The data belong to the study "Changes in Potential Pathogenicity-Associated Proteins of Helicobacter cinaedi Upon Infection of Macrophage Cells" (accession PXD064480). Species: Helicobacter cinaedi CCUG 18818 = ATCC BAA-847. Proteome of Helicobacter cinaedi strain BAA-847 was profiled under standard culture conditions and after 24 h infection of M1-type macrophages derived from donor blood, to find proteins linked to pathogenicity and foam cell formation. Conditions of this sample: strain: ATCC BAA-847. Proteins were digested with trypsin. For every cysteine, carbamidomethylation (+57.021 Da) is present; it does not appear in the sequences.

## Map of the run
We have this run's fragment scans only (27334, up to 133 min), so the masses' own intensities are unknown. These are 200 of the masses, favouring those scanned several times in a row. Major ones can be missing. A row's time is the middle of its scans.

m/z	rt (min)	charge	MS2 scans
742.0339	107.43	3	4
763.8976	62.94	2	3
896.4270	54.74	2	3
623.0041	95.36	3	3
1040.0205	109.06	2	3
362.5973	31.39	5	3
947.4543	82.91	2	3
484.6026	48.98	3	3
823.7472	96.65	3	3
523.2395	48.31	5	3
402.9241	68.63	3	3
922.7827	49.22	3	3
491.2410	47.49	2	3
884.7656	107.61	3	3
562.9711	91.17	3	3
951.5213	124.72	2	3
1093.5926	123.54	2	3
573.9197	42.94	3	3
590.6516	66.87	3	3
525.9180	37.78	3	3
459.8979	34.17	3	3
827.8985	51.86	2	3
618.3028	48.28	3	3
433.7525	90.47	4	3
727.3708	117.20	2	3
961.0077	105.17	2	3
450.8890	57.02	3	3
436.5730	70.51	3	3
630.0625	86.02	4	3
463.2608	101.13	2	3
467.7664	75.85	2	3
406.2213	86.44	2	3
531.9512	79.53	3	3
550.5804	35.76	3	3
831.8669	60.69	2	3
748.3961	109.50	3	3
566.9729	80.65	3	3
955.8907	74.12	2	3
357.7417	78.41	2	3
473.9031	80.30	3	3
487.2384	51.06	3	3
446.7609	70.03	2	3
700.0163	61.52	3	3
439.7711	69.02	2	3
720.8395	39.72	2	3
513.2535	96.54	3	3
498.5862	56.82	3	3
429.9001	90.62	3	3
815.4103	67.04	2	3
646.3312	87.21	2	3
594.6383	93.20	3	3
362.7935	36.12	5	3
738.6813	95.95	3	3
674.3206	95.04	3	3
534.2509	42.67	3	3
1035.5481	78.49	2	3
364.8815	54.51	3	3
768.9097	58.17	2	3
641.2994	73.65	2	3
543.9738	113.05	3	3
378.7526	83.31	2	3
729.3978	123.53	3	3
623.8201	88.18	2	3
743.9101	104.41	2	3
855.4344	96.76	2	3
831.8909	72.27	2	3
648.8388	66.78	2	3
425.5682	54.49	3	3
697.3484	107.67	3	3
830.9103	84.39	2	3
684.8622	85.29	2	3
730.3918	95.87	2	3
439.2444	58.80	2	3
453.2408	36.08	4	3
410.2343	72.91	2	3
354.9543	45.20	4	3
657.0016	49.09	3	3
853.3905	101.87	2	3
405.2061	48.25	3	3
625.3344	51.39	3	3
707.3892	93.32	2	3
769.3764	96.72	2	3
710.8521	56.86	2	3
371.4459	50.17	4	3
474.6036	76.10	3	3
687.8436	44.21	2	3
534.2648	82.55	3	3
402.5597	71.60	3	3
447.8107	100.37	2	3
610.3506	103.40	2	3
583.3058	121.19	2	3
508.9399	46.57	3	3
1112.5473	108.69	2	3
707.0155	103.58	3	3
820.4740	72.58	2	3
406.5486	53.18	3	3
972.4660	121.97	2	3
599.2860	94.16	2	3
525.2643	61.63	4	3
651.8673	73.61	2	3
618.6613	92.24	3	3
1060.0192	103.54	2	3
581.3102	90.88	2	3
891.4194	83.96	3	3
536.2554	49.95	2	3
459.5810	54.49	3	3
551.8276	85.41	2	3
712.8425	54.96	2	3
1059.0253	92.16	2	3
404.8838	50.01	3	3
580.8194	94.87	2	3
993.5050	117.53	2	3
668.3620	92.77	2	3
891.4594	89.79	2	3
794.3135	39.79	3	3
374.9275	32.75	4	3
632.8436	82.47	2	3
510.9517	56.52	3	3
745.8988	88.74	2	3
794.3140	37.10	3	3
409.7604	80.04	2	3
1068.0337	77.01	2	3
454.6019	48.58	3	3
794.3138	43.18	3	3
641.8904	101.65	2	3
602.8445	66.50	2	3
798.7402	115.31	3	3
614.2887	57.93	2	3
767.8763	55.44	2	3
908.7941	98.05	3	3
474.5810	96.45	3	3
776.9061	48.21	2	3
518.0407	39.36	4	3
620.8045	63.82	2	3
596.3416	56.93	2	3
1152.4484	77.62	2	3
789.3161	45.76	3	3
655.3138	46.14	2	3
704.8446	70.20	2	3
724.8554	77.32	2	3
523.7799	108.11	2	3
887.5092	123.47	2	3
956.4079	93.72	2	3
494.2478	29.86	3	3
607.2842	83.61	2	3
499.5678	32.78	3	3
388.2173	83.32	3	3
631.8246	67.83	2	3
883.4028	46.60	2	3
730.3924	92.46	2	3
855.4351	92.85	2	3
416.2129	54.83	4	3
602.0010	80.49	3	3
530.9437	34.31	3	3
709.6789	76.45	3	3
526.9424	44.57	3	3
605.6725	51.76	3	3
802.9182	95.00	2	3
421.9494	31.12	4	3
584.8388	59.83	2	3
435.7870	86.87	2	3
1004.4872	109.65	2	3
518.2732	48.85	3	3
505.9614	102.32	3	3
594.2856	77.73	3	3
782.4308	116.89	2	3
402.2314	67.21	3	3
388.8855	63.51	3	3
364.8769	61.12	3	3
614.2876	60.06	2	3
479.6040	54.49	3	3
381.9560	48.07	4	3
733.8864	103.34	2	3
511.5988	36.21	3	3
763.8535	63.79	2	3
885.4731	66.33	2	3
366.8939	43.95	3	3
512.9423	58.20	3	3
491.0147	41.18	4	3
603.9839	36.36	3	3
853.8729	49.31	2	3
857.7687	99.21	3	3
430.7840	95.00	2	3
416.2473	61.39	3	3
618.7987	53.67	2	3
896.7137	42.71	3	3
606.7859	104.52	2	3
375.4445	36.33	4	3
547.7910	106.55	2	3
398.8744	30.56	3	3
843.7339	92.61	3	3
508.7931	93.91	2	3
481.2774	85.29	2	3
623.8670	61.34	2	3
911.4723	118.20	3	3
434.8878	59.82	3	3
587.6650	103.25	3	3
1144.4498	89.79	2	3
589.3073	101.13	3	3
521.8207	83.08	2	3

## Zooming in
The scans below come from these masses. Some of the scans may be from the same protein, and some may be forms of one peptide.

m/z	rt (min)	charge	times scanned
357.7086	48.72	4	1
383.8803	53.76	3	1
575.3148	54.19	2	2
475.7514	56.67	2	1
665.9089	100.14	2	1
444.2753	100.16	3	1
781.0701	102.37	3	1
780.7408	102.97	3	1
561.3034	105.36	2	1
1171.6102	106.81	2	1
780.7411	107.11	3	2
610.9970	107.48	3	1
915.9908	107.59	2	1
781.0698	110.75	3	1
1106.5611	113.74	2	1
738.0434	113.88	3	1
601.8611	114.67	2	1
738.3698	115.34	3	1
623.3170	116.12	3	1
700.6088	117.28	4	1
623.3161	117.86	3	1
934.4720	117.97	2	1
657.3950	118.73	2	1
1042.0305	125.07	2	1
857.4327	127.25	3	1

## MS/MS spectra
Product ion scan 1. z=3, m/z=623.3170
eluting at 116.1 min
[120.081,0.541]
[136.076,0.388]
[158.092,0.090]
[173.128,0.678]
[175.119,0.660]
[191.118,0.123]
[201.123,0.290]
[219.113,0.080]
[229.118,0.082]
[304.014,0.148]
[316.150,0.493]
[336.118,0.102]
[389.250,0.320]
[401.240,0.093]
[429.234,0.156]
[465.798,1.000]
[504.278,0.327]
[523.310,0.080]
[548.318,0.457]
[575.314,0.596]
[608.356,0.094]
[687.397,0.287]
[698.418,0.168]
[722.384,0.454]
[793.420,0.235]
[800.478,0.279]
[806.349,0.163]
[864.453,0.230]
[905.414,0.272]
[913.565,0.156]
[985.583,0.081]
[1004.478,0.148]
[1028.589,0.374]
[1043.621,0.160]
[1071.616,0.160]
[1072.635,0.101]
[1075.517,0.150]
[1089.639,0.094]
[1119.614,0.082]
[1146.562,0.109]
Assigned peaks: y1+ +R at 175.119 | y3+ +TL at 389.250 | y4+ +D at 504.278 | y5+ +A at 575.314 | y6+ +F at 722.384 | y7+ +A at 793.420 | y8+ +A at 864.453 | y11+ +GVV at 1119.614 | b3+ +N[Deamidated]GY at 336.118 | b7+ at 806.349 | b8+ +V at 905.414 | b9+ +V at 1004.478 | b10+ +A at 1075.517 | b11+ +A at 1146.562 | y1-NH3+ at 158.092 | internal-AF-CO at 191.118 | internal-AF at 219.113 | immonium F at 120.081 | immonium Y at 136.076
Sequence: N[Deamidated]GYLYHGVVAAFADTLR, very strong
Protein: Large ribosomal subunit protein uL18 (rplR, A0AAI8MM60)

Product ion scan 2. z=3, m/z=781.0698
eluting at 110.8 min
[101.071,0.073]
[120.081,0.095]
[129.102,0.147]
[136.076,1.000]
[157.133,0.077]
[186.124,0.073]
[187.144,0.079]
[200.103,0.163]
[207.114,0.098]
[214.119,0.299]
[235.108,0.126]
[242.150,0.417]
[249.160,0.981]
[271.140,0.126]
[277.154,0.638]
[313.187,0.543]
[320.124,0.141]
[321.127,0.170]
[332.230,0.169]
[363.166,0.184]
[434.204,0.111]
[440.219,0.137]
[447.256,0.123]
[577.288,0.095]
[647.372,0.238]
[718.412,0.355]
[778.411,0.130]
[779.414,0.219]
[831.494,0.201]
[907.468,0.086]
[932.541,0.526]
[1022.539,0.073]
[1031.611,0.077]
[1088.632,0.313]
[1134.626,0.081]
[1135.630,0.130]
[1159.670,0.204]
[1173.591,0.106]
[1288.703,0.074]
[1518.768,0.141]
Assigned peaks: y3+ +GKK at 332.230 | y4+ +D at 447.256 | y6+ +SI at 647.372 | y7+ +A at 718.412 | y8+ +L at 831.494 | y9+ +T at 932.541 | y10+ +V at 1031.611 | y11+ +G at 1088.632 | y12+ +A at 1159.670 | y13+ +E at 1288.703 | y15+ +N[Deamidated]D at 1518.768 | b2+ +YL at 277.154 | b3+ +Y at 440.219 | y1-H2O+ at 129.102 | y18-NH3++ at 907.468 | a2+ at 249.160 | internal-GK at 186.124 | internal-AQ at 200.103 | internal-YA-CO at 207.114 | internal-YA at 235.108 | internal-AQA at 271.140 | internal-QAI at 313.187 | internal-YAQ at 363.166 | internal-YAQA at 434.204 | immonium Q at 101.071 | immonium Y at 136.076
Sequence: YLYAQAIN[Deamidated]DEAGVTLASIDGKK, strong
Protein: Large ribosomal subunit protein uL18 (rplR, A0AAI8MM60)

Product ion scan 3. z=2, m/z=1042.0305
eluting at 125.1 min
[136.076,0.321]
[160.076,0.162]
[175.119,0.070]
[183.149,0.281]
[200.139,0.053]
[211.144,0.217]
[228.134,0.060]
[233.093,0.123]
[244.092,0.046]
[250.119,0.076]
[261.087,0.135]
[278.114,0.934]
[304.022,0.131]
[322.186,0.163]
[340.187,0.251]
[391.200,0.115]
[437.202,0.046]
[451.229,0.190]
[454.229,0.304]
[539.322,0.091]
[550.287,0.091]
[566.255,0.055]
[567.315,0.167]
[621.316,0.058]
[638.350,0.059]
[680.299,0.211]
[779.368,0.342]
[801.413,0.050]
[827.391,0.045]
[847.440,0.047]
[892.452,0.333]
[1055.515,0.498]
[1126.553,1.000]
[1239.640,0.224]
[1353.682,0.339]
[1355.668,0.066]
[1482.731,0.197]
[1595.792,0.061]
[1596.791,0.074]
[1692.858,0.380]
Assigned peaks: y1+ +R at 175.119 | y2+ +F at 322.186 | y3+ +E at 451.229 | y4+ +D at 566.255 | y5+ +N at 680.299 | y6+ +V at 779.368 | y7+ +I at 892.452 | y8+ +Y at 1055.515 | y9+ +A at 1126.553 | y10+ +I at 1239.640 | y11+ +N at 1353.682 | y12+ +E at 1482.731 | y13+ +L at 1595.792 | y14+ +P at 1692.858 | b2+ +YN at 278.114 | b3+ +L at 391.200 | b2-NH3+ at 261.087 | b7-NH3+ at 827.391 | a2+ at 250.119 | internal-LP-CO at 183.149 | internal-NL-CO at 200.139 | internal-LP at 211.144 | internal-NL at 228.134 | internal-EN at 244.092 | internal-PLE at 340.187 | internal-PLEN at 454.229 | internal-PLENI at 567.315 | internal-PLENIA at 638.350 | immonium Y at 136.076 | y13+ isotope at 1596.791
Sequence: YNLPLENIAYIVNDEFR, very strong
Protein: HAD hydrolase, family IA, variant 1 (HCBAA847_0811, A0AAI8MLY4)

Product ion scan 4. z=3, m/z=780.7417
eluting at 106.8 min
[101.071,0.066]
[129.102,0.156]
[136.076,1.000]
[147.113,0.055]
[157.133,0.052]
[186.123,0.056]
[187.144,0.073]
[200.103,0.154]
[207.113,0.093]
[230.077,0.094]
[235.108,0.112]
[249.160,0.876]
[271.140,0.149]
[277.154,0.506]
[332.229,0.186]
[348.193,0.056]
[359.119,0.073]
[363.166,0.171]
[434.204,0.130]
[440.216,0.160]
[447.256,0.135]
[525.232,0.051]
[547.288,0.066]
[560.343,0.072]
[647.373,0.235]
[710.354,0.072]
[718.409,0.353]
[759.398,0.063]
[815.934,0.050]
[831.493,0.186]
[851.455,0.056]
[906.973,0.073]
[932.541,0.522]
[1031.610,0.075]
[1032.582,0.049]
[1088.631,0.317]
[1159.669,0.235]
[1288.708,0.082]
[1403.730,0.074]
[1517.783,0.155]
Compared with scan 2, this peptide measures about 0.98 Da lighter. Recurring here: that scan's y6+, y7+, y8+, y9+, y10+, y11+, y12+ and y13+. Shifted by that mass: that scan's y15+ to 1517.783.
Assigned peaks: y1+ +K at 147.113 | y3+ +GK at 332.229 | y4+ +D at 447.256 | y5+ +I at 560.343 | y6+ +S at 647.373 | y7+ +A at 718.409 | y8+ +L at 831.493 | y9+ +T at 932.541 | y10+ +V at 1031.610 | y11+ +G at 1088.631 | y12+ +A at 1159.669 | y13+ +E at 1288.708 | y14+ +D at 1403.730 | y15+ +N at 1517.783 | y15++ at 759.398 | y16++ +I at 815.934 | y17++ +A at 851.455 | b2+ +YL at 277.154 | b3+ +Y at 440.216 | b6+ +AQA at 710.354 | y1-H2O+ at 129.102 | y18-NH3++ at 906.973 | a2+ at 249.160 | internal-GK at 186.123 | internal-AQ at 200.103 | internal-YA-CO at 207.113 | internal-ND at 230.077 | internal-YA at 235.108 | internal-AQA at 271.140 | internal-LYA at 348.193 | internal-NDE at 359.119 | internal-YAQ at 363.166 | internal-YAQA at 434.204 | immonium Q at 101.071 | immonium Y at 136.076
Sequence: YLYAQAINDEAGVTLASIDGKK, very strong
Protein: Large ribosomal subunit protein uL18 (rplR, A0AAI8MM60)

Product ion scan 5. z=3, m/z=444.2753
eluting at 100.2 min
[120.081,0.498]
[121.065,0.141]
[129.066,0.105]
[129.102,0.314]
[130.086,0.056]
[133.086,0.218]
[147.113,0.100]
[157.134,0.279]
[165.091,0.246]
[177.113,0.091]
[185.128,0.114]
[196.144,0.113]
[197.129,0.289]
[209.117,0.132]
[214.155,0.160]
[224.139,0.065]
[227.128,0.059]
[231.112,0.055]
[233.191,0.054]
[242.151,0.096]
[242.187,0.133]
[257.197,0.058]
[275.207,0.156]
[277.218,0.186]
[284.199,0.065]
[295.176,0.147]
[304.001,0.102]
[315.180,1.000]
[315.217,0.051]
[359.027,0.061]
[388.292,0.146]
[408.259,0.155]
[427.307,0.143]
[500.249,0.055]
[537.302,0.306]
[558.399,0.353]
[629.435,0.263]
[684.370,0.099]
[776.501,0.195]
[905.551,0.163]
Assigned peaks: y1+ +K at 147.113 | y2+ +K at 275.207 | y3+ +L at 388.292 | y5+ +GL at 558.399 | y6+ +A at 629.435 | y6++ at 315.217 | y7+ +F at 776.501 | y8+ +E at 905.551 | b2+ +QI at 242.151 | y1-H2O+ at 129.102 | y1-NH3+ at 130.086 | y2-H2O+ at 257.197 | b2-H2O+ at 224.139 | b3-H2O+ at 295.176 | b4-H2O+ at 408.259 | b5-H2O+ at 537.302 | b6-H2O+ at 684.370 | a2+ at 214.155 | internal-AG at 129.066 | internal-IA-CO at 157.134 | internal-IA at 185.128 | internal-LK at 242.187 | internal-GLL at 284.199 | immonium F at 120.081
Sequence: QIAIEFAGLLKK, very strong
Protein: Large ribosomal subunit protein uL18 (rplR, A0AAI8MM60)

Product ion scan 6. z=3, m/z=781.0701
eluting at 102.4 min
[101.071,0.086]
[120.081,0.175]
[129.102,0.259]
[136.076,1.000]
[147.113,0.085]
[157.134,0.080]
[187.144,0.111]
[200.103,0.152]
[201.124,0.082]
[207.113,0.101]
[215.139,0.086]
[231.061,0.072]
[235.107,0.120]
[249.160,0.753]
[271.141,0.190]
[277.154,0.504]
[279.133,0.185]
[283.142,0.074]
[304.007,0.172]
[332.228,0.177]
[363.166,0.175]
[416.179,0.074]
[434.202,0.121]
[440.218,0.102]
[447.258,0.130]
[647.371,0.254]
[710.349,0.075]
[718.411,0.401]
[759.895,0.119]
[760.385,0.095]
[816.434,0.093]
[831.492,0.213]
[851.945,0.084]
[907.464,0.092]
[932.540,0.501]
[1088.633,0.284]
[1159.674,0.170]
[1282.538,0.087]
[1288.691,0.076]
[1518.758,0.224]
Same precursor as scan 2, but 8 min earlier. The peaks in common include scan 2's y6+, y7+, y8+, y9+, y11+, y12+, y13+ and y15+.
Assigned peaks: y1+ +K at 147.113 | y3+ +GK at 332.228 | y4+ +D at 447.258 | y6+ +SI at 647.371 | y7+ +A at 718.411 | y8+ +L at 831.492 | y9+ +T at 932.540 | y11+ +GV at 1088.633 | y12+ +A at 1159.674 | y13+ +E at 1288.691 | y15+ +N[Deamidated]D at 1518.758 | y15++ at 759.895 | y16++ +I at 816.434 | y17++ +A at 851.945 | b2+ +YL at 277.154 | b3+ +Y at 440.218 | b6+ +AQA at 710.349 | y1-H2O+ at 129.102 | y18-NH3++ at 907.464 | a2+ at 249.160 | internal-TL-CO at 187.144 | internal-AQ at 200.103 | internal-VT at 201.124 | internal-YA-CO at 207.113 | internal-TL at 215.139 | internal-N[Deamidated]D at 231.061 | internal-YA at 235.107 | internal-AQA at 271.141 | internal-YAQ at 363.166 | internal-YAQA at 434.202 | immonium Q at 101.071 | immonium Y at 136.076
Sequence: YLYAQAIN[Deamidated]DEAGVTLASIDGKK, strong
Protein: Large ribosomal subunit protein uL18 (rplR, A0AAI8MM60)

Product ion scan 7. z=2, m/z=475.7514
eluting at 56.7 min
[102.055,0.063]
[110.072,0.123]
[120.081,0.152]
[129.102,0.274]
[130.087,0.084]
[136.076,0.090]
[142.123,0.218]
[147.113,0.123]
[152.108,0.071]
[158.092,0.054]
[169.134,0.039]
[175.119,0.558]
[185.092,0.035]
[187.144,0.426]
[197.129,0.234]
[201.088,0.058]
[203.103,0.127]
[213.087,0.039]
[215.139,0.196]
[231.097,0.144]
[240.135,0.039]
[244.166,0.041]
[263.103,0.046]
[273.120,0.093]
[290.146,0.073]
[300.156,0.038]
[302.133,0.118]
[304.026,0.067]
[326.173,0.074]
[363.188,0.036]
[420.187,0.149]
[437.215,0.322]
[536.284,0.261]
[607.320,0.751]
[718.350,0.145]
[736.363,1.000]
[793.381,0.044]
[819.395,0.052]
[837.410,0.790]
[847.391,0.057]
Assigned peaks: y1+ +R at 175.119 | y2+ +D at 290.146 | y3+ +F at 437.215 | y4+ +V at 536.284 | y5+ +A at 607.320 | y6+ +E at 736.363 | y7+ +T at 837.410 | b2+ +IT at 215.139 | y1-NH3+ at 158.092 | y2-NH3+ at 273.120 | y3-NH3+ at 420.187 | y6-H2O+ at 718.350 | y7-H2O+ at 819.395 | b2-H2O+ at 197.129 | b3-H2O+ at 326.173 | a2+ at 187.144 | internal-EA at 201.088 | internal-TE-CO at 203.103 | internal-TE-H2O at 213.087 | internal-TE at 231.097 | internal-FD at 263.103 | internal-EAV at 300.156 | internal-TEA at 302.133 | immonium E at 102.055 | immonium F at 120.081
Sequence: ITEAVFDR, very strong
Protein: Large ribosomal subunit protein uL18 (rplR, A0AAI8MM60)

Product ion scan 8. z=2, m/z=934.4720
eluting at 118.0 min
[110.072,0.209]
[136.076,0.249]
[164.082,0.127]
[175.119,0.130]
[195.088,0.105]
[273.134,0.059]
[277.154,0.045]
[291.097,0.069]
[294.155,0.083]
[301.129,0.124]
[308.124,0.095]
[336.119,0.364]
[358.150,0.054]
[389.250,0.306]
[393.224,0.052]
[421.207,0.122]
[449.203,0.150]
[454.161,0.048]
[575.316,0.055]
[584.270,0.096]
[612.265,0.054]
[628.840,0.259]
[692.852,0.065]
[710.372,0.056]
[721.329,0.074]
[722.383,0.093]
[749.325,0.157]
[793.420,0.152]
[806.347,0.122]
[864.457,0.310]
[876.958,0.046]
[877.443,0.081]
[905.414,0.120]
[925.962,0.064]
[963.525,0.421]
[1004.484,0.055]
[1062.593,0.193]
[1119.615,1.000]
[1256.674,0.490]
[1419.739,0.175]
The same neutral mass as scan 1, in a different charge state, but 2 min later. Shared peaks include that scan's b9+, y1+, y3+, y5+, y6+, y7+, y8+ and y11+.
Assigned peaks: y1+ +R at 175.119 | y3+ +TL at 389.250 | y5+ +AD at 575.316 | y6+ +F at 722.383 | y7+ +A at 793.420 | y8+ +A at 864.457 | y9+ +V at 963.525 | y10+ +V at 1062.593 | y11+ +G at 1119.615 | y12+ +H at 1256.674 | y12++ at 628.840 | y13+ +Y at 1419.739 | y13++ at 710.372 | y16++ +GYL at 876.958 | b3+ +N[Deamidated]GY at 336.119 | b4+ +L at 449.203 | b5+ +Y at 612.265 | b6+ +H at 749.325 | b7+ +G at 806.347 | b8+ +V at 905.414 | b9+ +V at 1004.484 | a3+ at 308.124 | a4+ at 421.207 | a5+ at 584.270 | a6+ at 721.329 | parent-NH3++ at 925.962 | internal-HG at 195.088 | internal-YH-CO at 273.134 | internal-YL at 277.154 | internal-HGV at 294.155 | internal-YH at 301.129 | internal-YHG at 358.150 | internal-HGVV at 393.224 | immonium H at 110.072 | immonium Y at 136.076
Sequence: N[Deamidated]GYLYHGVVAAFADTLR, very strong
Protein: Large ribosomal subunit protein uL18 (rplR, A0AAI8MM60)

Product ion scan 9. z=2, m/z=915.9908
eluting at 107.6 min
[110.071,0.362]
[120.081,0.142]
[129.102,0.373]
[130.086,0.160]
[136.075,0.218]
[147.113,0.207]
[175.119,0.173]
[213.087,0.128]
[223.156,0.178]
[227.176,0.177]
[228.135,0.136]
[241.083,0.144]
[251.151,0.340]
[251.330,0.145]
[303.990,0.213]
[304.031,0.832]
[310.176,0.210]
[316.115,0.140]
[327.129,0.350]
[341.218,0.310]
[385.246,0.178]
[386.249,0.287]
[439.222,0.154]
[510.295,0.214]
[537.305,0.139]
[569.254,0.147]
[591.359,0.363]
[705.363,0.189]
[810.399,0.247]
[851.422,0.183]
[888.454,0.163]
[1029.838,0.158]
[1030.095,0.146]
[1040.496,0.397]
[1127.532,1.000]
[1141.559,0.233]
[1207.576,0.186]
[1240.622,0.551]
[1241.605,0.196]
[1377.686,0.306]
Assigned peaks: y1+ +R at 175.119 | y8+ at 1040.496 | y9+ +S at 1127.532 | y10+ +I at 1240.622 | y11+ +H at 1377.686 | b2+ +LL at 227.176 | b3+ +N at 341.218 | b5+ +LH at 591.359 | immonium H at 110.071 | immonium Y at 136.075
Sequence: LLNLHISPYEIEYAR, very strong
Protein: HAD hydrolase, family IA, variant 1 (HCBAA847_0811, A0AAI8MLY4)

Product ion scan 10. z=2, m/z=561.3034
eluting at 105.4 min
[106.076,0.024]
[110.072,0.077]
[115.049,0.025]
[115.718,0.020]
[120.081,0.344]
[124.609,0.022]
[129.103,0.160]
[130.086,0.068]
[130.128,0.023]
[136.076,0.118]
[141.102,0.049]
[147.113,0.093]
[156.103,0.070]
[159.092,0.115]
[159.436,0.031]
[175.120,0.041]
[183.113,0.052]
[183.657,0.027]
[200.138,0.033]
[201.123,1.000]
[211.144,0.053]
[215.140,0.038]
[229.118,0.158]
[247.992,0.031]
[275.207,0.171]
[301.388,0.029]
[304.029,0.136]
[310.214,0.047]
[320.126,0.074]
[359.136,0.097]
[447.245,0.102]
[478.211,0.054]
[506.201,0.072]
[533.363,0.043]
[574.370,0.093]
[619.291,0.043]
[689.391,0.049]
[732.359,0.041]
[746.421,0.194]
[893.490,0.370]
Assigned peaks: y1+ +K at 147.113 | y2+ +K at 275.207 | y4+ +WL at 574.370 | y5+ +D at 689.391 | y6+ +G at 746.421 | y7+ +F at 893.490 | y7++ at 447.245 | b2+ +DI at 229.118 | y1-H2O+ at 129.103 | y1-NH3+ at 130.086 | a2+ at 201.123 | internal-FGD at 320.126 | internal-GDW at 359.136 | internal-FGDW at 506.201 | immonium F at 120.081 | immonium W at 159.092
Sequence: DIFGDWLKK, very strong
Protein: HAD hydrolase, family IA, variant 1 (HCBAA847_0811, A0AAI8MLY4)

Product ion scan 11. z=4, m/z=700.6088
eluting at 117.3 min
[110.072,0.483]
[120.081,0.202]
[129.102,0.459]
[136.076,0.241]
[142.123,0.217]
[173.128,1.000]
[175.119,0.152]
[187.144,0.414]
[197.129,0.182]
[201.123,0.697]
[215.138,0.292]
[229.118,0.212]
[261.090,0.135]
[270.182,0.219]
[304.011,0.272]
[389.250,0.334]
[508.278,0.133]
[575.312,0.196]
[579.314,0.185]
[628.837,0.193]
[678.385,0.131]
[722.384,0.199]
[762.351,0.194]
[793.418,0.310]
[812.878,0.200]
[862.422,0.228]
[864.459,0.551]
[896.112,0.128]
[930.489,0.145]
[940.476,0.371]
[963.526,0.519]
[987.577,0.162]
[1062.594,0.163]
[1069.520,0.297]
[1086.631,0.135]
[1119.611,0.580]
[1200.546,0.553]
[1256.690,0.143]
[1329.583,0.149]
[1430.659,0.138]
Relative to scan 8, the neutral mass is about 931.48 Da heavier. Shared peaks include scan 8's y5+, y6+, y7+, y8+, y9+, y10+, y11+ and y12++.
Assigned peaks: y1+ +R at 175.119 | y3+ +TL at 389.250 | y5+ +AD at 575.312 | y6+ +F at 722.384 | y7+ +A at 793.418 | y8+ +A at 864.459 | y9+ +V at 963.526 | y10+ +V at 1062.594 | y11+ +G at 1119.611 | y12++ +H at 628.837 | y23+++ at 862.422 | y24+++ +T at 896.112 | b2+ +IT at 215.138 | b2-H2O+ at 197.129 | a2+ at 187.144 | internal-VVA at 270.182 | immonium H at 110.072 | immonium F at 120.081 | immonium Y at 136.076
Sequence: ITEAVFDRN[Deamidated]GYLYHGVVAAFADTLR, strong
Protein: Large ribosomal subunit protein uL18 (rplR, A0AAI8MM60)

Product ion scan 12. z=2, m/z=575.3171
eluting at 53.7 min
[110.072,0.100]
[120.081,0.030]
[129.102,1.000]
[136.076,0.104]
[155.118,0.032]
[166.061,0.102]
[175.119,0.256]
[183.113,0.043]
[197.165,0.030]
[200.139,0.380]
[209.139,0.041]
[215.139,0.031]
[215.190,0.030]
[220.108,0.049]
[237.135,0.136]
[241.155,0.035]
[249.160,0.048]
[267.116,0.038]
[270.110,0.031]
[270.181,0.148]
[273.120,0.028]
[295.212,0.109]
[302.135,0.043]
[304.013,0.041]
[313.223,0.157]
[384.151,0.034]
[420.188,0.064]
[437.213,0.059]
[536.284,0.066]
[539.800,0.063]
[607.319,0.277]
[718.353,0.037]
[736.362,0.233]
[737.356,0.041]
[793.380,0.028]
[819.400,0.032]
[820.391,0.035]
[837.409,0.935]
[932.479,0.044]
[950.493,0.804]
Against scan 7, the neutral mass is about 199.13 Da heavier. Recurring here: scan 7's y1+, y3+, y4+, y5+, y6+ and y7+.
Assigned peaks: y1+ +R at 175.119 | y3+ +FD at 437.213 | y4+ +V at 536.284 | y5+ +A at 607.319 | y6+ +E at 736.362 | y7+ +T at 837.409 | y8+ +I at 950.493 | y9++ +K at 539.800 | b2+ +AK at 200.139 | b3+ +I at 313.223 | y2-NH3+ at 273.120 | y3-NH3+ at 420.188 | y6-H2O+ at 718.353 | y7-H2O+ at 819.400 | y8-H2O+ at 932.479 | b2-NH3+ at 183.113 | b3-H2O+ at 295.212 | internal-IT at 215.139 | internal-TEA at 302.135 | immonium F at 120.081
Sequence: AKITEAVFDR, very strong
Protein: Large ribosomal subunit protein uL18 (rplR, A0AAI8MM60)

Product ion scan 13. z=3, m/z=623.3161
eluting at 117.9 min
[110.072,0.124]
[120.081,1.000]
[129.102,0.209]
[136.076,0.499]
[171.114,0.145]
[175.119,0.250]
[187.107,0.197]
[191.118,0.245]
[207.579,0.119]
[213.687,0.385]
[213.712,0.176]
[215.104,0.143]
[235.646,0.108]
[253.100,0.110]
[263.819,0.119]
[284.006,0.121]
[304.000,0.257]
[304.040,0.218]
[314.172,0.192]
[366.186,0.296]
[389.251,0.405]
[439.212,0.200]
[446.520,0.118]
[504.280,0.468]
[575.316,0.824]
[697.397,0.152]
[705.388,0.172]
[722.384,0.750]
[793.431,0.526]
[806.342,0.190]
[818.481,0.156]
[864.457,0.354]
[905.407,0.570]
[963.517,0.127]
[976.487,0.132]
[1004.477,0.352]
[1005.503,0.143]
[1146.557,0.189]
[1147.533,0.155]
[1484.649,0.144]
Same precursor as scan 1, but 2 min later. Recurring here: that scan's b11+, y1+, y3+, y4+, y5+, y6+, y7+ and y8+.
Assigned peaks: y1+ +R at 175.119 | y3+ +TL at 389.251 | y4+ +D at 504.280 | y5+ +A at 575.316 | y6+ +F at 722.384 | y7+ +A at 793.431 | y8+ +A at 864.457 | y9+ +V at 963.517 | b7+ at 806.342 | b8+ +V at 905.407 | b9+ +V at 1004.477 | b11+ +AA at 1146.557 | a9+ at 976.487 | internal-VA at 171.114 | immonium H at 110.072 | immonium F at 120.081 | immonium Y at 136.076
Sequence: N[Deamidated]GYLYHGVVAAFADTLR, strong
Protein: Large ribosomal subunit protein uL18 (rplR, A0AAI8MM60)

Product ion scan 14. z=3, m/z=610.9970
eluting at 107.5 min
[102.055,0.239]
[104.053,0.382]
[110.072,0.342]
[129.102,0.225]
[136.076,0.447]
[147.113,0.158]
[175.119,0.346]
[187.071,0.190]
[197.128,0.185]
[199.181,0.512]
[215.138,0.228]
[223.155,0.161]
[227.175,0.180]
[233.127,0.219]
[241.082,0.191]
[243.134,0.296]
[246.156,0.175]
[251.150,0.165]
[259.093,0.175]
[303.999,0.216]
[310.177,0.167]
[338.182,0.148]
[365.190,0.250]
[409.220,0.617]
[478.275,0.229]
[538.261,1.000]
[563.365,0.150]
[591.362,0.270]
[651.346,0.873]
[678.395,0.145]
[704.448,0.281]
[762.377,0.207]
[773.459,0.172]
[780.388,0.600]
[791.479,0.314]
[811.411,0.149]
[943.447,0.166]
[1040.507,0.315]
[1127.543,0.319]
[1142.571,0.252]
Same neutral mass as scan 9, at another charge and at about the same time. Shared peaks include scan 9's b2+, b5+, y1+, y8+ and y9+.
Assigned peaks: y1+ +R at 175.119 | y2+ +A at 246.156 | y3+ +Y at 409.220 | y4+ +E at 538.261 | y5+ +I at 651.346 | y6+ +E at 780.388 | y7+ +Y at 943.447 | y8+ +P at 1040.507 | y9+ +S at 1127.543 | b2+ +LL at 227.175 | b5+ +NLH at 591.362 | b6+ +I at 704.448 | b7+ +S at 791.479 | y6-H2O+ at 762.377 | b7-H2O+ at 773.459 | a2+ at 199.181 | a5+ at 563.365 | internal-EI-CO at 215.138 | internal-LH-CO at 223.155 | internal-EI at 243.134 | internal-LH at 251.150 | internal-HIS at 338.182 | internal-LNLH at 478.275 | immonium E at 102.055 | immonium H at 110.072 | immonium Y at 136.076
Sequence: LLNLHISPYEIEYAR, very strong
Protein: HAD hydrolase, family IA, variant 1 (HCBAA847_0811, A0AAI8MLY4)

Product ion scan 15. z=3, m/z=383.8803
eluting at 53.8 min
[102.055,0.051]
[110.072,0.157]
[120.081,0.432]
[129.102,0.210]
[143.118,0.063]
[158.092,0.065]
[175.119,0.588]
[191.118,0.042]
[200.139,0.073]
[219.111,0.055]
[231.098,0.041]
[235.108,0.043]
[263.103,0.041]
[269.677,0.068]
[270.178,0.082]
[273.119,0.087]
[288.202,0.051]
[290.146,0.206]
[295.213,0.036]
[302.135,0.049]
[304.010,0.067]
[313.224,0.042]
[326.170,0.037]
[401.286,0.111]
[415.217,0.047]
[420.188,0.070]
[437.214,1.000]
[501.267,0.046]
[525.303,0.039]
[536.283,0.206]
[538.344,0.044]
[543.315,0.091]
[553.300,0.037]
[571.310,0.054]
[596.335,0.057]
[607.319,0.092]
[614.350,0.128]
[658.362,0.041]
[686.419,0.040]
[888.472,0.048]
Same neutral mass as scan 12, in a different charge state and at about the same time. Recurring here: that scan's b2+, b3+, y1+, y3+, y4+ and y5+.
Assigned peaks: y1+ +R at 175.119 | y2+ +D at 290.146 | y3+ +F at 437.214 | y3++ at 219.111 | y4+ +V at 536.283 | y5+ +A at 607.319 | b2+ +AK at 200.139 | b3+ +I at 313.224 | b5+ +TE at 543.315 | b6+ +A at 614.350 | y1-NH3+ at 158.092 | y2-NH3+ at 273.119 | y3-NH3+ at 420.188 | b3-H2O+ at 295.213 | b5-H2O+ at 525.303 | b6-H2O+ at 596.335 | internal-TE at 231.098 | internal-FD-CO at 235.108 | internal-FD at 263.103 | internal-TEA at 302.135 | internal-ITEA at 415.217 | immonium E at 102.055 | immonium F at 120.081
Sequence: AKITEAVFDR, very strong
Protein: Large ribosomal subunit protein uL18 (rplR, A0AAI8MM60)

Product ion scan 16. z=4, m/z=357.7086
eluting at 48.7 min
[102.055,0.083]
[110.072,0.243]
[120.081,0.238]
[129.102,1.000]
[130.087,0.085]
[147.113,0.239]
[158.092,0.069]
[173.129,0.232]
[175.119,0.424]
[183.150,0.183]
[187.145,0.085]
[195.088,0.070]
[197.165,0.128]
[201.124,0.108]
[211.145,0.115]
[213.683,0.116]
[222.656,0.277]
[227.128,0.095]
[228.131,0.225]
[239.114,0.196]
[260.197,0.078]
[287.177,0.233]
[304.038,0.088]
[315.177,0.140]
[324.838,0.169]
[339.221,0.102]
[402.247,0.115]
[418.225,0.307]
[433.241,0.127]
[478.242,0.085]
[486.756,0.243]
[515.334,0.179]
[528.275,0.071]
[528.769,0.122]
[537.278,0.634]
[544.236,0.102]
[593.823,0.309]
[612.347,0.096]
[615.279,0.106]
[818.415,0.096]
Assigned peaks: y1+ +R at 175.119 | y3++ +LR at 222.656 | y4++ +E at 287.177 | y6++ +FD at 418.225 | y7++ +H at 486.756 | y7+++ at 324.838 | y8++ +T at 537.278 | y9++ +I at 593.823 | y1-NH3+ at 158.092 | y6-NH3+ at 818.415 | y7-NH3++ at 478.242 | y8-H2O++ at 528.275 | y8-NH3++ at 528.769 | internal-TH at 239.114 | immonium E at 102.055 | immonium H at 110.072 | immonium F at 120.081
Sequence: IKITHFDELRR, very strong
Protein: HAD hydrolase, family IA, variant 1 (HCBAA847_0811, A0AAI8MLY4)

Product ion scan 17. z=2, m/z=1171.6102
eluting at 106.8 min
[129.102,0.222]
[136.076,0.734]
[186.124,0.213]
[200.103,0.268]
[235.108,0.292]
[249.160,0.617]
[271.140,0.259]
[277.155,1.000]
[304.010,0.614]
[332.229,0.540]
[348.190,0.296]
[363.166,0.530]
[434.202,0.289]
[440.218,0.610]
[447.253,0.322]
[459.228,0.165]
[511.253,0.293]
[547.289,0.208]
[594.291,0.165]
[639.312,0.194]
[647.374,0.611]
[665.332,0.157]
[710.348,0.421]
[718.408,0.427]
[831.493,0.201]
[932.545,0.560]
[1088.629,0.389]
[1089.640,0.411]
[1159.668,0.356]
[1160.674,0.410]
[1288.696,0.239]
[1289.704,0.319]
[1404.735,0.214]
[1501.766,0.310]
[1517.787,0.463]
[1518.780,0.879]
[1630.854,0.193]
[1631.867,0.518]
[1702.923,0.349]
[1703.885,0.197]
Assigned peaks: y3+ +GKK at 332.229 | y4+ +D at 447.253 | y6+ +SI at 647.374 | y7+ +A at 718.408 | y8+ +L at 831.493 | y9+ +T at 932.545 | y11+ +GV at 1088.629 | y12+ +A at 1159.668 | y13+ +E at 1288.696 | y15+ +ND at 1517.787 | y16+ +I at 1630.854 | b2+ +YL at 277.155 | b3+ +Y at 440.218 | b4+ +A at 511.253 | b5+ +Q at 639.312 | b6+ +A at 710.348 | y1-H2O+ at 129.102 | a2+ at 249.160 | internal-GK at 186.124 | internal-AQ at 200.103 | internal-YA at 235.108 | internal-AQA at 271.140 | internal-LYA at 348.190 | internal-YAQ at 363.166 | internal-YAQA at 434.202 | immonium Y at 136.076 | y11+ isotope at 1089.640 | y12+ isotope at 1160.674 | y13+ isotope at 1289.704 | y15+ isotope at 1518.780 | y16+ isotope at 1631.867
Sequence: YLYAQAINDEAGVTLASIDGKK as its M+2 isotope, very strong
Protein: Large ribosomal subunit protein uL18 (rplR, A0AAI8MM60)

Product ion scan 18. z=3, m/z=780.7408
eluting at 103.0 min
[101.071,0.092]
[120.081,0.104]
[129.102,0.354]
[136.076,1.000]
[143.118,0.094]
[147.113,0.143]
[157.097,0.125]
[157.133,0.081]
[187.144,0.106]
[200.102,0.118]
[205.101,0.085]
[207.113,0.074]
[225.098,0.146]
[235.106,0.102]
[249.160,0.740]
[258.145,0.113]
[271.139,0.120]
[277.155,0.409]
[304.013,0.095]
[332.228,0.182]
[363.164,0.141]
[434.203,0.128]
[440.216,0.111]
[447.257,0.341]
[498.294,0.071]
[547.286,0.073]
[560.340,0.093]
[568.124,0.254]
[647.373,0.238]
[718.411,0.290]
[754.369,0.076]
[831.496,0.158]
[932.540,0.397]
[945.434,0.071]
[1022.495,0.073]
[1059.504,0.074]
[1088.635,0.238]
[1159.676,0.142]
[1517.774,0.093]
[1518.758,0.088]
The same precursor as scan 4, but 4 min earlier. Shared peaks include scan 4's y5+, y6+, y7+, y8+, y9+, y11+, y12+ and y15+.
Assigned peaks: y1+ +K at 147.113 | y3+ +GK at 332.228 | y4+ +D at 447.257 | y5+ +I at 560.340 | y6+ +S at 647.373 | y7+ +A at 718.411 | y8+ +L at 831.496 | y9+ +T at 932.540 | y11+ +GV at 1088.635 | y12+ +A at 1159.676 | y15+ +NDE at 1517.774 | b2+ +YL at 277.155 | b3+ +Y at 440.216 | y1-H2O+ at 129.102 | a2+ at 249.160 | internal-GV at 157.097 | internal-AQ at 200.102 | internal-YA-CO at 207.113 | internal-YA at 235.106 | internal-GVT at 258.145 | internal-AQA at 271.139 | internal-YAQ at 363.164 | internal-YAQA at 434.203 | immonium Q at 101.071 | immonium Y at 136.076
Sequence: YLYAQAINDEAGVTLASIDGKK, very strong
Protein: Large ribosomal subunit protein uL18 (rplR, A0AAI8MM60)

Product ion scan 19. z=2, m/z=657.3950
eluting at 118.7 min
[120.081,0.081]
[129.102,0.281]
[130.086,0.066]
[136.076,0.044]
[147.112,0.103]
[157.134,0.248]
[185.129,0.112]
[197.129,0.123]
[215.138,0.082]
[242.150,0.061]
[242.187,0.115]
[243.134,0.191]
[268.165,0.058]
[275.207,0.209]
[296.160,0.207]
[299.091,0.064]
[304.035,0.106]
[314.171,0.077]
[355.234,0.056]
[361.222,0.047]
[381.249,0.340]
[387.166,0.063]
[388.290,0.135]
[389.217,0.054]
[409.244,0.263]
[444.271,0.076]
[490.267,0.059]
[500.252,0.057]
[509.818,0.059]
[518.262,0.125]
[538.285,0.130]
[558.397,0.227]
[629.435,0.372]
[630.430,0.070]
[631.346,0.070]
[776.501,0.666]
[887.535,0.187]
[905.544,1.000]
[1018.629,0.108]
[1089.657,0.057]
Relative to scan 5, this peptide measures about 17.03 Da lighter. Recurring here: that scan's y1+, y2+, y3+, y5+, y6+, y7+ and y8+.
Assigned peaks: y1+ +K at 147.112 | y2+ +K at 275.207 | y3+ +L at 388.290 | y5+ +GL at 558.397 | y6+ +A at 629.435 | y7+ +F at 776.501 | y8+ +E at 905.544 | y9+ +I at 1018.629 | y9++ at 509.818 | y10+ +A at 1089.657 | b3+ +[Gln->pyro-Glu]-QIA at 296.160 | b4+ +I at 409.244 | b5+ +E at 538.285 | y1-H2O+ at 129.102 | y1-NH3+ at 130.086 | y8-H2O+ at 887.535 | y8-H2O++ at 444.271 | a2+ at 197.129 | a3+ at 268.165 | a4+ at 381.249 | internal-IA-CO at 157.134 | internal-IA at 185.129 | internal-IE-CO at 215.138 | internal-AGL at 242.150 | internal-LK at 242.187 | internal-IE at 243.134 | internal-AIE at 314.171 | internal-AGLL at 355.234 | internal-FAGL at 389.217 | immonium F at 120.081
Sequence: [Gln->pyro-Glu]-QIAIEFAGLLKK, very strong
Protein: Large ribosomal subunit protein uL18 (rplR, A0AAI8MM60)

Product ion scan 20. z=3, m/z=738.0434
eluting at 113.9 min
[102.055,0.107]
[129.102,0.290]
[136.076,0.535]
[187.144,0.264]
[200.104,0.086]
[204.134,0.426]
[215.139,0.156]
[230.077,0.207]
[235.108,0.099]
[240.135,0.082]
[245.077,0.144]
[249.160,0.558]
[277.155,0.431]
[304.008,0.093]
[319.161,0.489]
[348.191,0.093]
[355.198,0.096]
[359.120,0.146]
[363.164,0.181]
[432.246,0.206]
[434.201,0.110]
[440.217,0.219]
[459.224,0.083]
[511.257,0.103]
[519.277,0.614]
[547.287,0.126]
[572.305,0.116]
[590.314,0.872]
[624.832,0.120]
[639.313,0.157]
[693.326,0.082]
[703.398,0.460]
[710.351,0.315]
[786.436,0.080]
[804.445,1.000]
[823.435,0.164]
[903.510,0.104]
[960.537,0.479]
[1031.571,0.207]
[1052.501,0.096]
Compared with scan 18, the neutral mass is about 128.09 Da lighter. Recurring here: scan 18's b2+ and b3+. Moved by the same mass: scan 18's y3+ to 204.134 (y2+ here), y4+ to 319.161 (y3+ here), y5+ to 432.246 (y4+ here), y6+ to 519.277 (y5+ here), y7+ to 590.314 (y6+ here).
Assigned peaks: y2+ +GK at 204.134 | y3+ +D at 319.161 | y4+ +I at 432.246 | y5+ +S at 519.277 | y6+ +A at 590.314 | y7+ +L at 703.398 | y8+ +T at 804.445 | y9+ +V at 903.510 | y10+ +G at 960.537 | y11+ +A at 1031.571 | b2+ +YL at 277.155 | b3+ +Y at 440.217 | b4+ +A at 511.257 | b5+ +Q at 639.313 | b6+ +A at 710.351 | b7+ +I at 823.435 | b9+ +ND at 1052.501 | y1-H2O+ at 129.102 | y6-H2O+ at 572.305 | y8-H2O+ at 786.436 | b6-NH3+ at 693.326 | a2+ at 249.160 | internal-TL-CO at 187.144 | internal-AQ at 200.104 | internal-TL at 215.139 | internal-ND at 230.077 | internal-YA at 235.108 | internal-DE at 245.077 | internal-LYA at 348.191 | internal-NDE at 359.120 | internal-YAQ at 363.164 | internal-YAQA at 434.201 | immonium E at 102.055 | immonium Y at 136.076
Sequence: YLYAQAINDEAGVTLASIDGK, very strong
Protein: Large ribosomal subunit protein uL18 (rplR, A0AAI8MM60)

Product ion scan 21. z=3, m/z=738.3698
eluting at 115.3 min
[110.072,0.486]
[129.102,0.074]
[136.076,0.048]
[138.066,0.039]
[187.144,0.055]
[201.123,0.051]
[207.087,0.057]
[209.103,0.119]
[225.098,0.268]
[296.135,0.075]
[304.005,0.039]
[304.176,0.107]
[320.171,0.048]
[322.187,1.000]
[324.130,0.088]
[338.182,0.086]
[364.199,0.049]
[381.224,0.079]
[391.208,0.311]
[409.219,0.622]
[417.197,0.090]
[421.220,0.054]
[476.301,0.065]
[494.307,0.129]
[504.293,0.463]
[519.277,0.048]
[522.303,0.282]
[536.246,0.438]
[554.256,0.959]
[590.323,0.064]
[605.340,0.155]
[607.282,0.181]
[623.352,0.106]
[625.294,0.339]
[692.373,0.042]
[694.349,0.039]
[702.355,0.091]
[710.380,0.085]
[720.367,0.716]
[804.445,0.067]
Assigned peaks: y5+ at 519.277 | y6+ +A at 590.323 | y8+ +TL at 804.445 | y1-H2O+ at 129.102 | immonium Y at 136.076
Sequence: YLYAQAIN[Deamidated]DEAGVTLASIDGK, weak; else YLYAQ[Deamidated]AINDEAGVTLASIDGK, very weak
Protein: Large ribosomal subunit protein uL18 (rplR, A0AAI8MM60), if the peptide is right

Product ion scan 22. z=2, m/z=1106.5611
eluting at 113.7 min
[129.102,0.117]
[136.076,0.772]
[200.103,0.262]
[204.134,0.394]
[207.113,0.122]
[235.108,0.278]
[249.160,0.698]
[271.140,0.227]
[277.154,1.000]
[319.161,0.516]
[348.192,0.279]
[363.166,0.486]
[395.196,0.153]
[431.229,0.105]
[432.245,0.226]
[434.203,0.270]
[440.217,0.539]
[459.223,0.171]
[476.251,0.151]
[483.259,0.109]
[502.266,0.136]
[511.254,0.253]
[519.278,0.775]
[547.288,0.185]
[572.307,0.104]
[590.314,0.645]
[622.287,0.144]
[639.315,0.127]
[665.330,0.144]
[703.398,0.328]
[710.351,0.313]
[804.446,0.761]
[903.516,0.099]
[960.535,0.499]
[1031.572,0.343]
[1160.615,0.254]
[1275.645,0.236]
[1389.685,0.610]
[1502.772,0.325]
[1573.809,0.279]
The same neutral mass as scan 20, in a different charge state and at about the same time. The peaks in common include that scan's y4+, y5+, y6+, y7+, y8+, y9+, y10+ and y11+.
Assigned peaks: y2+ +GK at 204.134 | y3+ +D at 319.161 | y4+ +I at 432.245 | y5+ +S at 519.278 | y6+ +A at 590.314 | y7+ +L at 703.398 | y8+ +T at 804.446 | y9+ +V at 903.516 | y10+ +G at 960.535 | y11+ +A at 1031.572 | y12+ +E at 1160.615 | y13+ +D at 1275.645 | y14+ +N at 1389.685 | y15+ +I at 1502.772 | y16+ +A at 1573.809 | b2+ +YL at 277.154 | b3+ +Y at 440.217 | b4+ +A at 511.254 | b5+ +Q at 639.315 | b6+ +A at 710.351 | y1-H2O+ at 129.102 | y6-H2O+ at 572.307 | b5-NH3+ at 622.287 | a2+ at 249.160 | a4+ at 483.259 | internal-AQ at 200.103 | internal-YA-CO at 207.113 | internal-YA at 235.108 | internal-AQA at 271.140 | internal-LYA at 348.192 | internal-YAQ at 363.166 | internal-YAQA at 434.203 | internal-LYAQ at 476.251 | immonium Y at 136.076
Sequence: YLYAQAINDEAGVTLASIDGK, very strong
Protein: Large ribosomal subunit protein uL18 (rplR, A0AAI8MM60)

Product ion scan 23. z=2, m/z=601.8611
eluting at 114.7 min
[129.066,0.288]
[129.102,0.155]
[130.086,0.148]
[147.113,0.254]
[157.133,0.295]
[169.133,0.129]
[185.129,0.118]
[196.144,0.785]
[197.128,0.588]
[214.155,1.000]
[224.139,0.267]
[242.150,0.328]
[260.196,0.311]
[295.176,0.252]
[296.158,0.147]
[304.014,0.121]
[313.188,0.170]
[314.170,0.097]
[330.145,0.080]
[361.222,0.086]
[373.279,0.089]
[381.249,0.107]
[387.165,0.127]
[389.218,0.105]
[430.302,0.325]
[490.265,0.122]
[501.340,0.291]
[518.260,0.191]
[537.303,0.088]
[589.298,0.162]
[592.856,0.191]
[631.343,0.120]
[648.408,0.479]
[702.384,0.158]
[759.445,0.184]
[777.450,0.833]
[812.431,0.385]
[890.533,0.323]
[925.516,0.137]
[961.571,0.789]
Relative to scan 5, this peptide measures about 128.10 Da lighter. Recurring here: that scan's b2+ and y1+. Shifted by that mass: scan 5's y3+ to 260.196 (y2+ here), y5+ to 430.302 (y4+ here), y6+ to 501.340 (y5+ here), y7+ to 648.408 (y6+ here), y8+ to 777.450 (y7+ here).
Assigned peaks: y1+ +K at 147.113 | y2+ +L at 260.196 | y3+ +L at 373.279 | y4+ +G at 430.302 | y5+ +A at 501.340 | y6+ +F at 648.408 | y7+ +E at 777.450 | y8+ +I at 890.533 | y9+ +A at 961.571 | b2+ +QI at 242.150 | b3+ +A at 313.188 | b6+ +IEF at 702.384 | y1-H2O+ at 129.102 | y1-NH3+ at 130.086 | y7-H2O+ at 759.445 | b2-H2O+ at 224.139 | b3-H2O+ at 295.176 | b3-NH3+ at 296.158 | b5-H2O+ at 537.303 | b8-H2O+ at 812.431 | b9-H2O+ at 925.516 | a2+ at 214.155 | parent-H2O++ at 592.856 | internal-AG at 129.066 | internal-IA-CO at 157.133 | internal-IA at 185.129 | internal-AIE at 314.170 | internal-FAGL at 389.218
Sequence: QIAIEFAGLLK, very strong
Protein: Large ribosomal subunit protein uL18 (rplR, A0AAI8MM60)

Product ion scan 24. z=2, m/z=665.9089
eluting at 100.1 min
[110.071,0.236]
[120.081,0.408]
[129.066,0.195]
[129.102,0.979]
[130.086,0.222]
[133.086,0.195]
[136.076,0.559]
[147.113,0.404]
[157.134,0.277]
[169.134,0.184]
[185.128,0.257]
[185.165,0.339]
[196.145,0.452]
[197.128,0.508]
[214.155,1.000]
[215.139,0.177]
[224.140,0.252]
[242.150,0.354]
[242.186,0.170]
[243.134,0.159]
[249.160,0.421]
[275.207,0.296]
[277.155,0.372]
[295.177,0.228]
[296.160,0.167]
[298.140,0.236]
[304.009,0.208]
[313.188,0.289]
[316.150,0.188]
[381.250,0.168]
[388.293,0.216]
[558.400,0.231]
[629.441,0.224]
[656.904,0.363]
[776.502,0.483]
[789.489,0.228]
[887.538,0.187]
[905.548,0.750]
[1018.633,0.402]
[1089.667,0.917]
The same neutral mass as scan 5, in a different charge state and at about the same time. The peaks in common include that scan's b2+, y1+, y2+, y3+, y5+, y6+, y7+ and y8+.
Assigned peaks: y1+ +K at 147.113 | y2+ +K at 275.207 | y3+ +L at 388.293 | y5+ +GL at 558.400 | y6+ +A at 629.441 | y7+ +F at 776.502 | y8+ +E at 905.548 | y9+ +I at 1018.633 | y10+ +A at 1089.667 | b2+ +QI at 242.150 | b3+ +A at 313.188 | y1-H2O+ at 129.102 | y1-NH3+ at 130.086 | y8-H2O+ at 887.538 | b2-H2O+ at 224.140 | b3-H2O+ at 295.177 | b3-NH3+ at 296.160 | a2+ at 214.155 | parent-H2O++ at 656.904 | internal-AG at 129.066 | internal-IA-CO at 157.134 | internal-IA at 185.128 | internal-IE-CO at 215.139 | internal-LK at 242.186 | internal-IE at 243.134 | immonium F at 120.081
Sequence: QIAIEFAGLLKK, very strong
Protein: Large ribosomal subunit protein uL18 (rplR, A0AAI8MM60)

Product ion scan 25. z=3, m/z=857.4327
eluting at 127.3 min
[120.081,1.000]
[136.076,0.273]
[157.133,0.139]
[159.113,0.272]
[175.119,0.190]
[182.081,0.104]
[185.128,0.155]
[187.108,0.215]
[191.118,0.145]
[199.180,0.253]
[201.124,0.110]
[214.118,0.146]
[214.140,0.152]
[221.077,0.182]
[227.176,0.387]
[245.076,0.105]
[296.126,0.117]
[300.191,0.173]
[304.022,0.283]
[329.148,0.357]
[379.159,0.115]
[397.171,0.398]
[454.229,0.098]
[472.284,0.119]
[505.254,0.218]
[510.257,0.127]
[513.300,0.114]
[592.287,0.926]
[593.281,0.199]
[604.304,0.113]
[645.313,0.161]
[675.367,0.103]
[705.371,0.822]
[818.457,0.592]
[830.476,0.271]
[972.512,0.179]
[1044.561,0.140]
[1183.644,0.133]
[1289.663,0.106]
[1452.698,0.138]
Assigned peaks: y1+ +R at 175.119 | y4+ +AVC at 505.254 | y5+ +S at 592.287 | y6+ +I at 705.371 | y7+ +L at 818.457 | y11+ at 1289.663 | y12+ +Y at 1452.698 | b2+ +SV at 187.108 | b3+ +I at 300.191 | b6+ +FDL at 675.367 | a2+ at 159.113 | internal-LL-CO at 199.180 | internal-IS at 201.124 | internal-LL at 227.176 | internal-DE at 245.076 | immonium F at 120.081 | immonium Y at 136.076
Sequence: SVIFDLDNTLYDENLLISAVCR, strong
Protein: HAD hydrolase, family IA, variant 1 (HCBAA847_0811, A0AAI8MLY4)

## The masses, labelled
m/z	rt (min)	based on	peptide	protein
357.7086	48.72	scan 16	IKITHFDELRR	HAD hydrolase, family IA, variant 1 (A0AAI8MLY4)
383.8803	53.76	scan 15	AKITEAVFDR	rplR
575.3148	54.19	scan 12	AKITEAVFDR	rplR
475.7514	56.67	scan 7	ITEAVFDR	rplR
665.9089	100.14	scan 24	QIAIEFAGLLKK	rplR
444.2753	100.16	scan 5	QIAIEFAGLLKK	rplR
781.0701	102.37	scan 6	YLYAQAIN[Deamidated]DEAGVTLASIDGKK	rplR
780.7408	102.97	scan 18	YLYAQAINDEAGVTLASIDGKK	rplR
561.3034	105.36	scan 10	DIFGDWLKK	HAD hydrolase, family IA, variant 1 (A0AAI8MLY4)
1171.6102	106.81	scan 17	YLYAQAINDEAGVTLASIDGKK as its M+2 isotope	rplR
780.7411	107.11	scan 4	YLYAQAINDEAGVTLASIDGKK	rplR
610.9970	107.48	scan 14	LLNLHISPYEIEYAR	HAD hydrolase, family IA, variant 1 (A0AAI8MLY4)
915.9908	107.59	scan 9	LLNLHISPYEIEYAR	HAD hydrolase, family IA, variant 1 (A0AAI8MLY4)
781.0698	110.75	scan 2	YLYAQAIN[Deamidated]DEAGVTLASIDGKK	rplR
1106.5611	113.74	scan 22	YLYAQAINDEAGVTLASIDGK	rplR
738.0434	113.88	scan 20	YLYAQAINDEAGVTLASIDGK	rplR
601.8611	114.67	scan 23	QIAIEFAGLLK	rplR
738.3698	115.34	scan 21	YLYAQAIN[Deamidated]DEAGVTLASIDGK (only a guess)	rplR, if the peptide is right
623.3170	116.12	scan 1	N[Deamidated]GYLYHGVVAAFADTLR	rplR
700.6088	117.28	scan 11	ITEAVFDRN[Deamidated]GYLYHGVVAAFADTLR	rplR
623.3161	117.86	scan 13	N[Deamidated]GYLYHGVVAAFADTLR	rplR
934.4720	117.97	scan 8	N[Deamidated]GYLYHGVVAAFADTLR	rplR
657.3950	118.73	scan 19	[Gln->pyro-Glu]-QIAIEFAGLLKK	rplR
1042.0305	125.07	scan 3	YNLPLENIAYIVNDEFR	HAD hydrolase, family IA, variant 1 (A0AAI8MLY4)
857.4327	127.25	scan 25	SVIFDLDNTLYDENLLISAVCR	HAD hydrolase, family IA, variant 1 (A0AAI8MLY4)

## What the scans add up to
- Scans 1, 2, 4, 5, 6, 7, 8, 11, 12, 13, 15, 17, 18, 19, 20, 22, 23 and 24: 8 peptides of Large ribosomal subunit protein uL18 (rplR, A0AAI8MM60). These scans cover residues 41-62 and 74-112 of its 118 residues. Scan 21 may belong here too.
- Scans 3, 9, 10, 14, 16 and 25: 5 peptides of HAD hydrolase, family IA, variant 1 (HCBAA847_0811, A0AAI8MLY4). These scans cover residues 5-26, 32-48, 53-61, 121-135 and 202-212 of its 215 residues.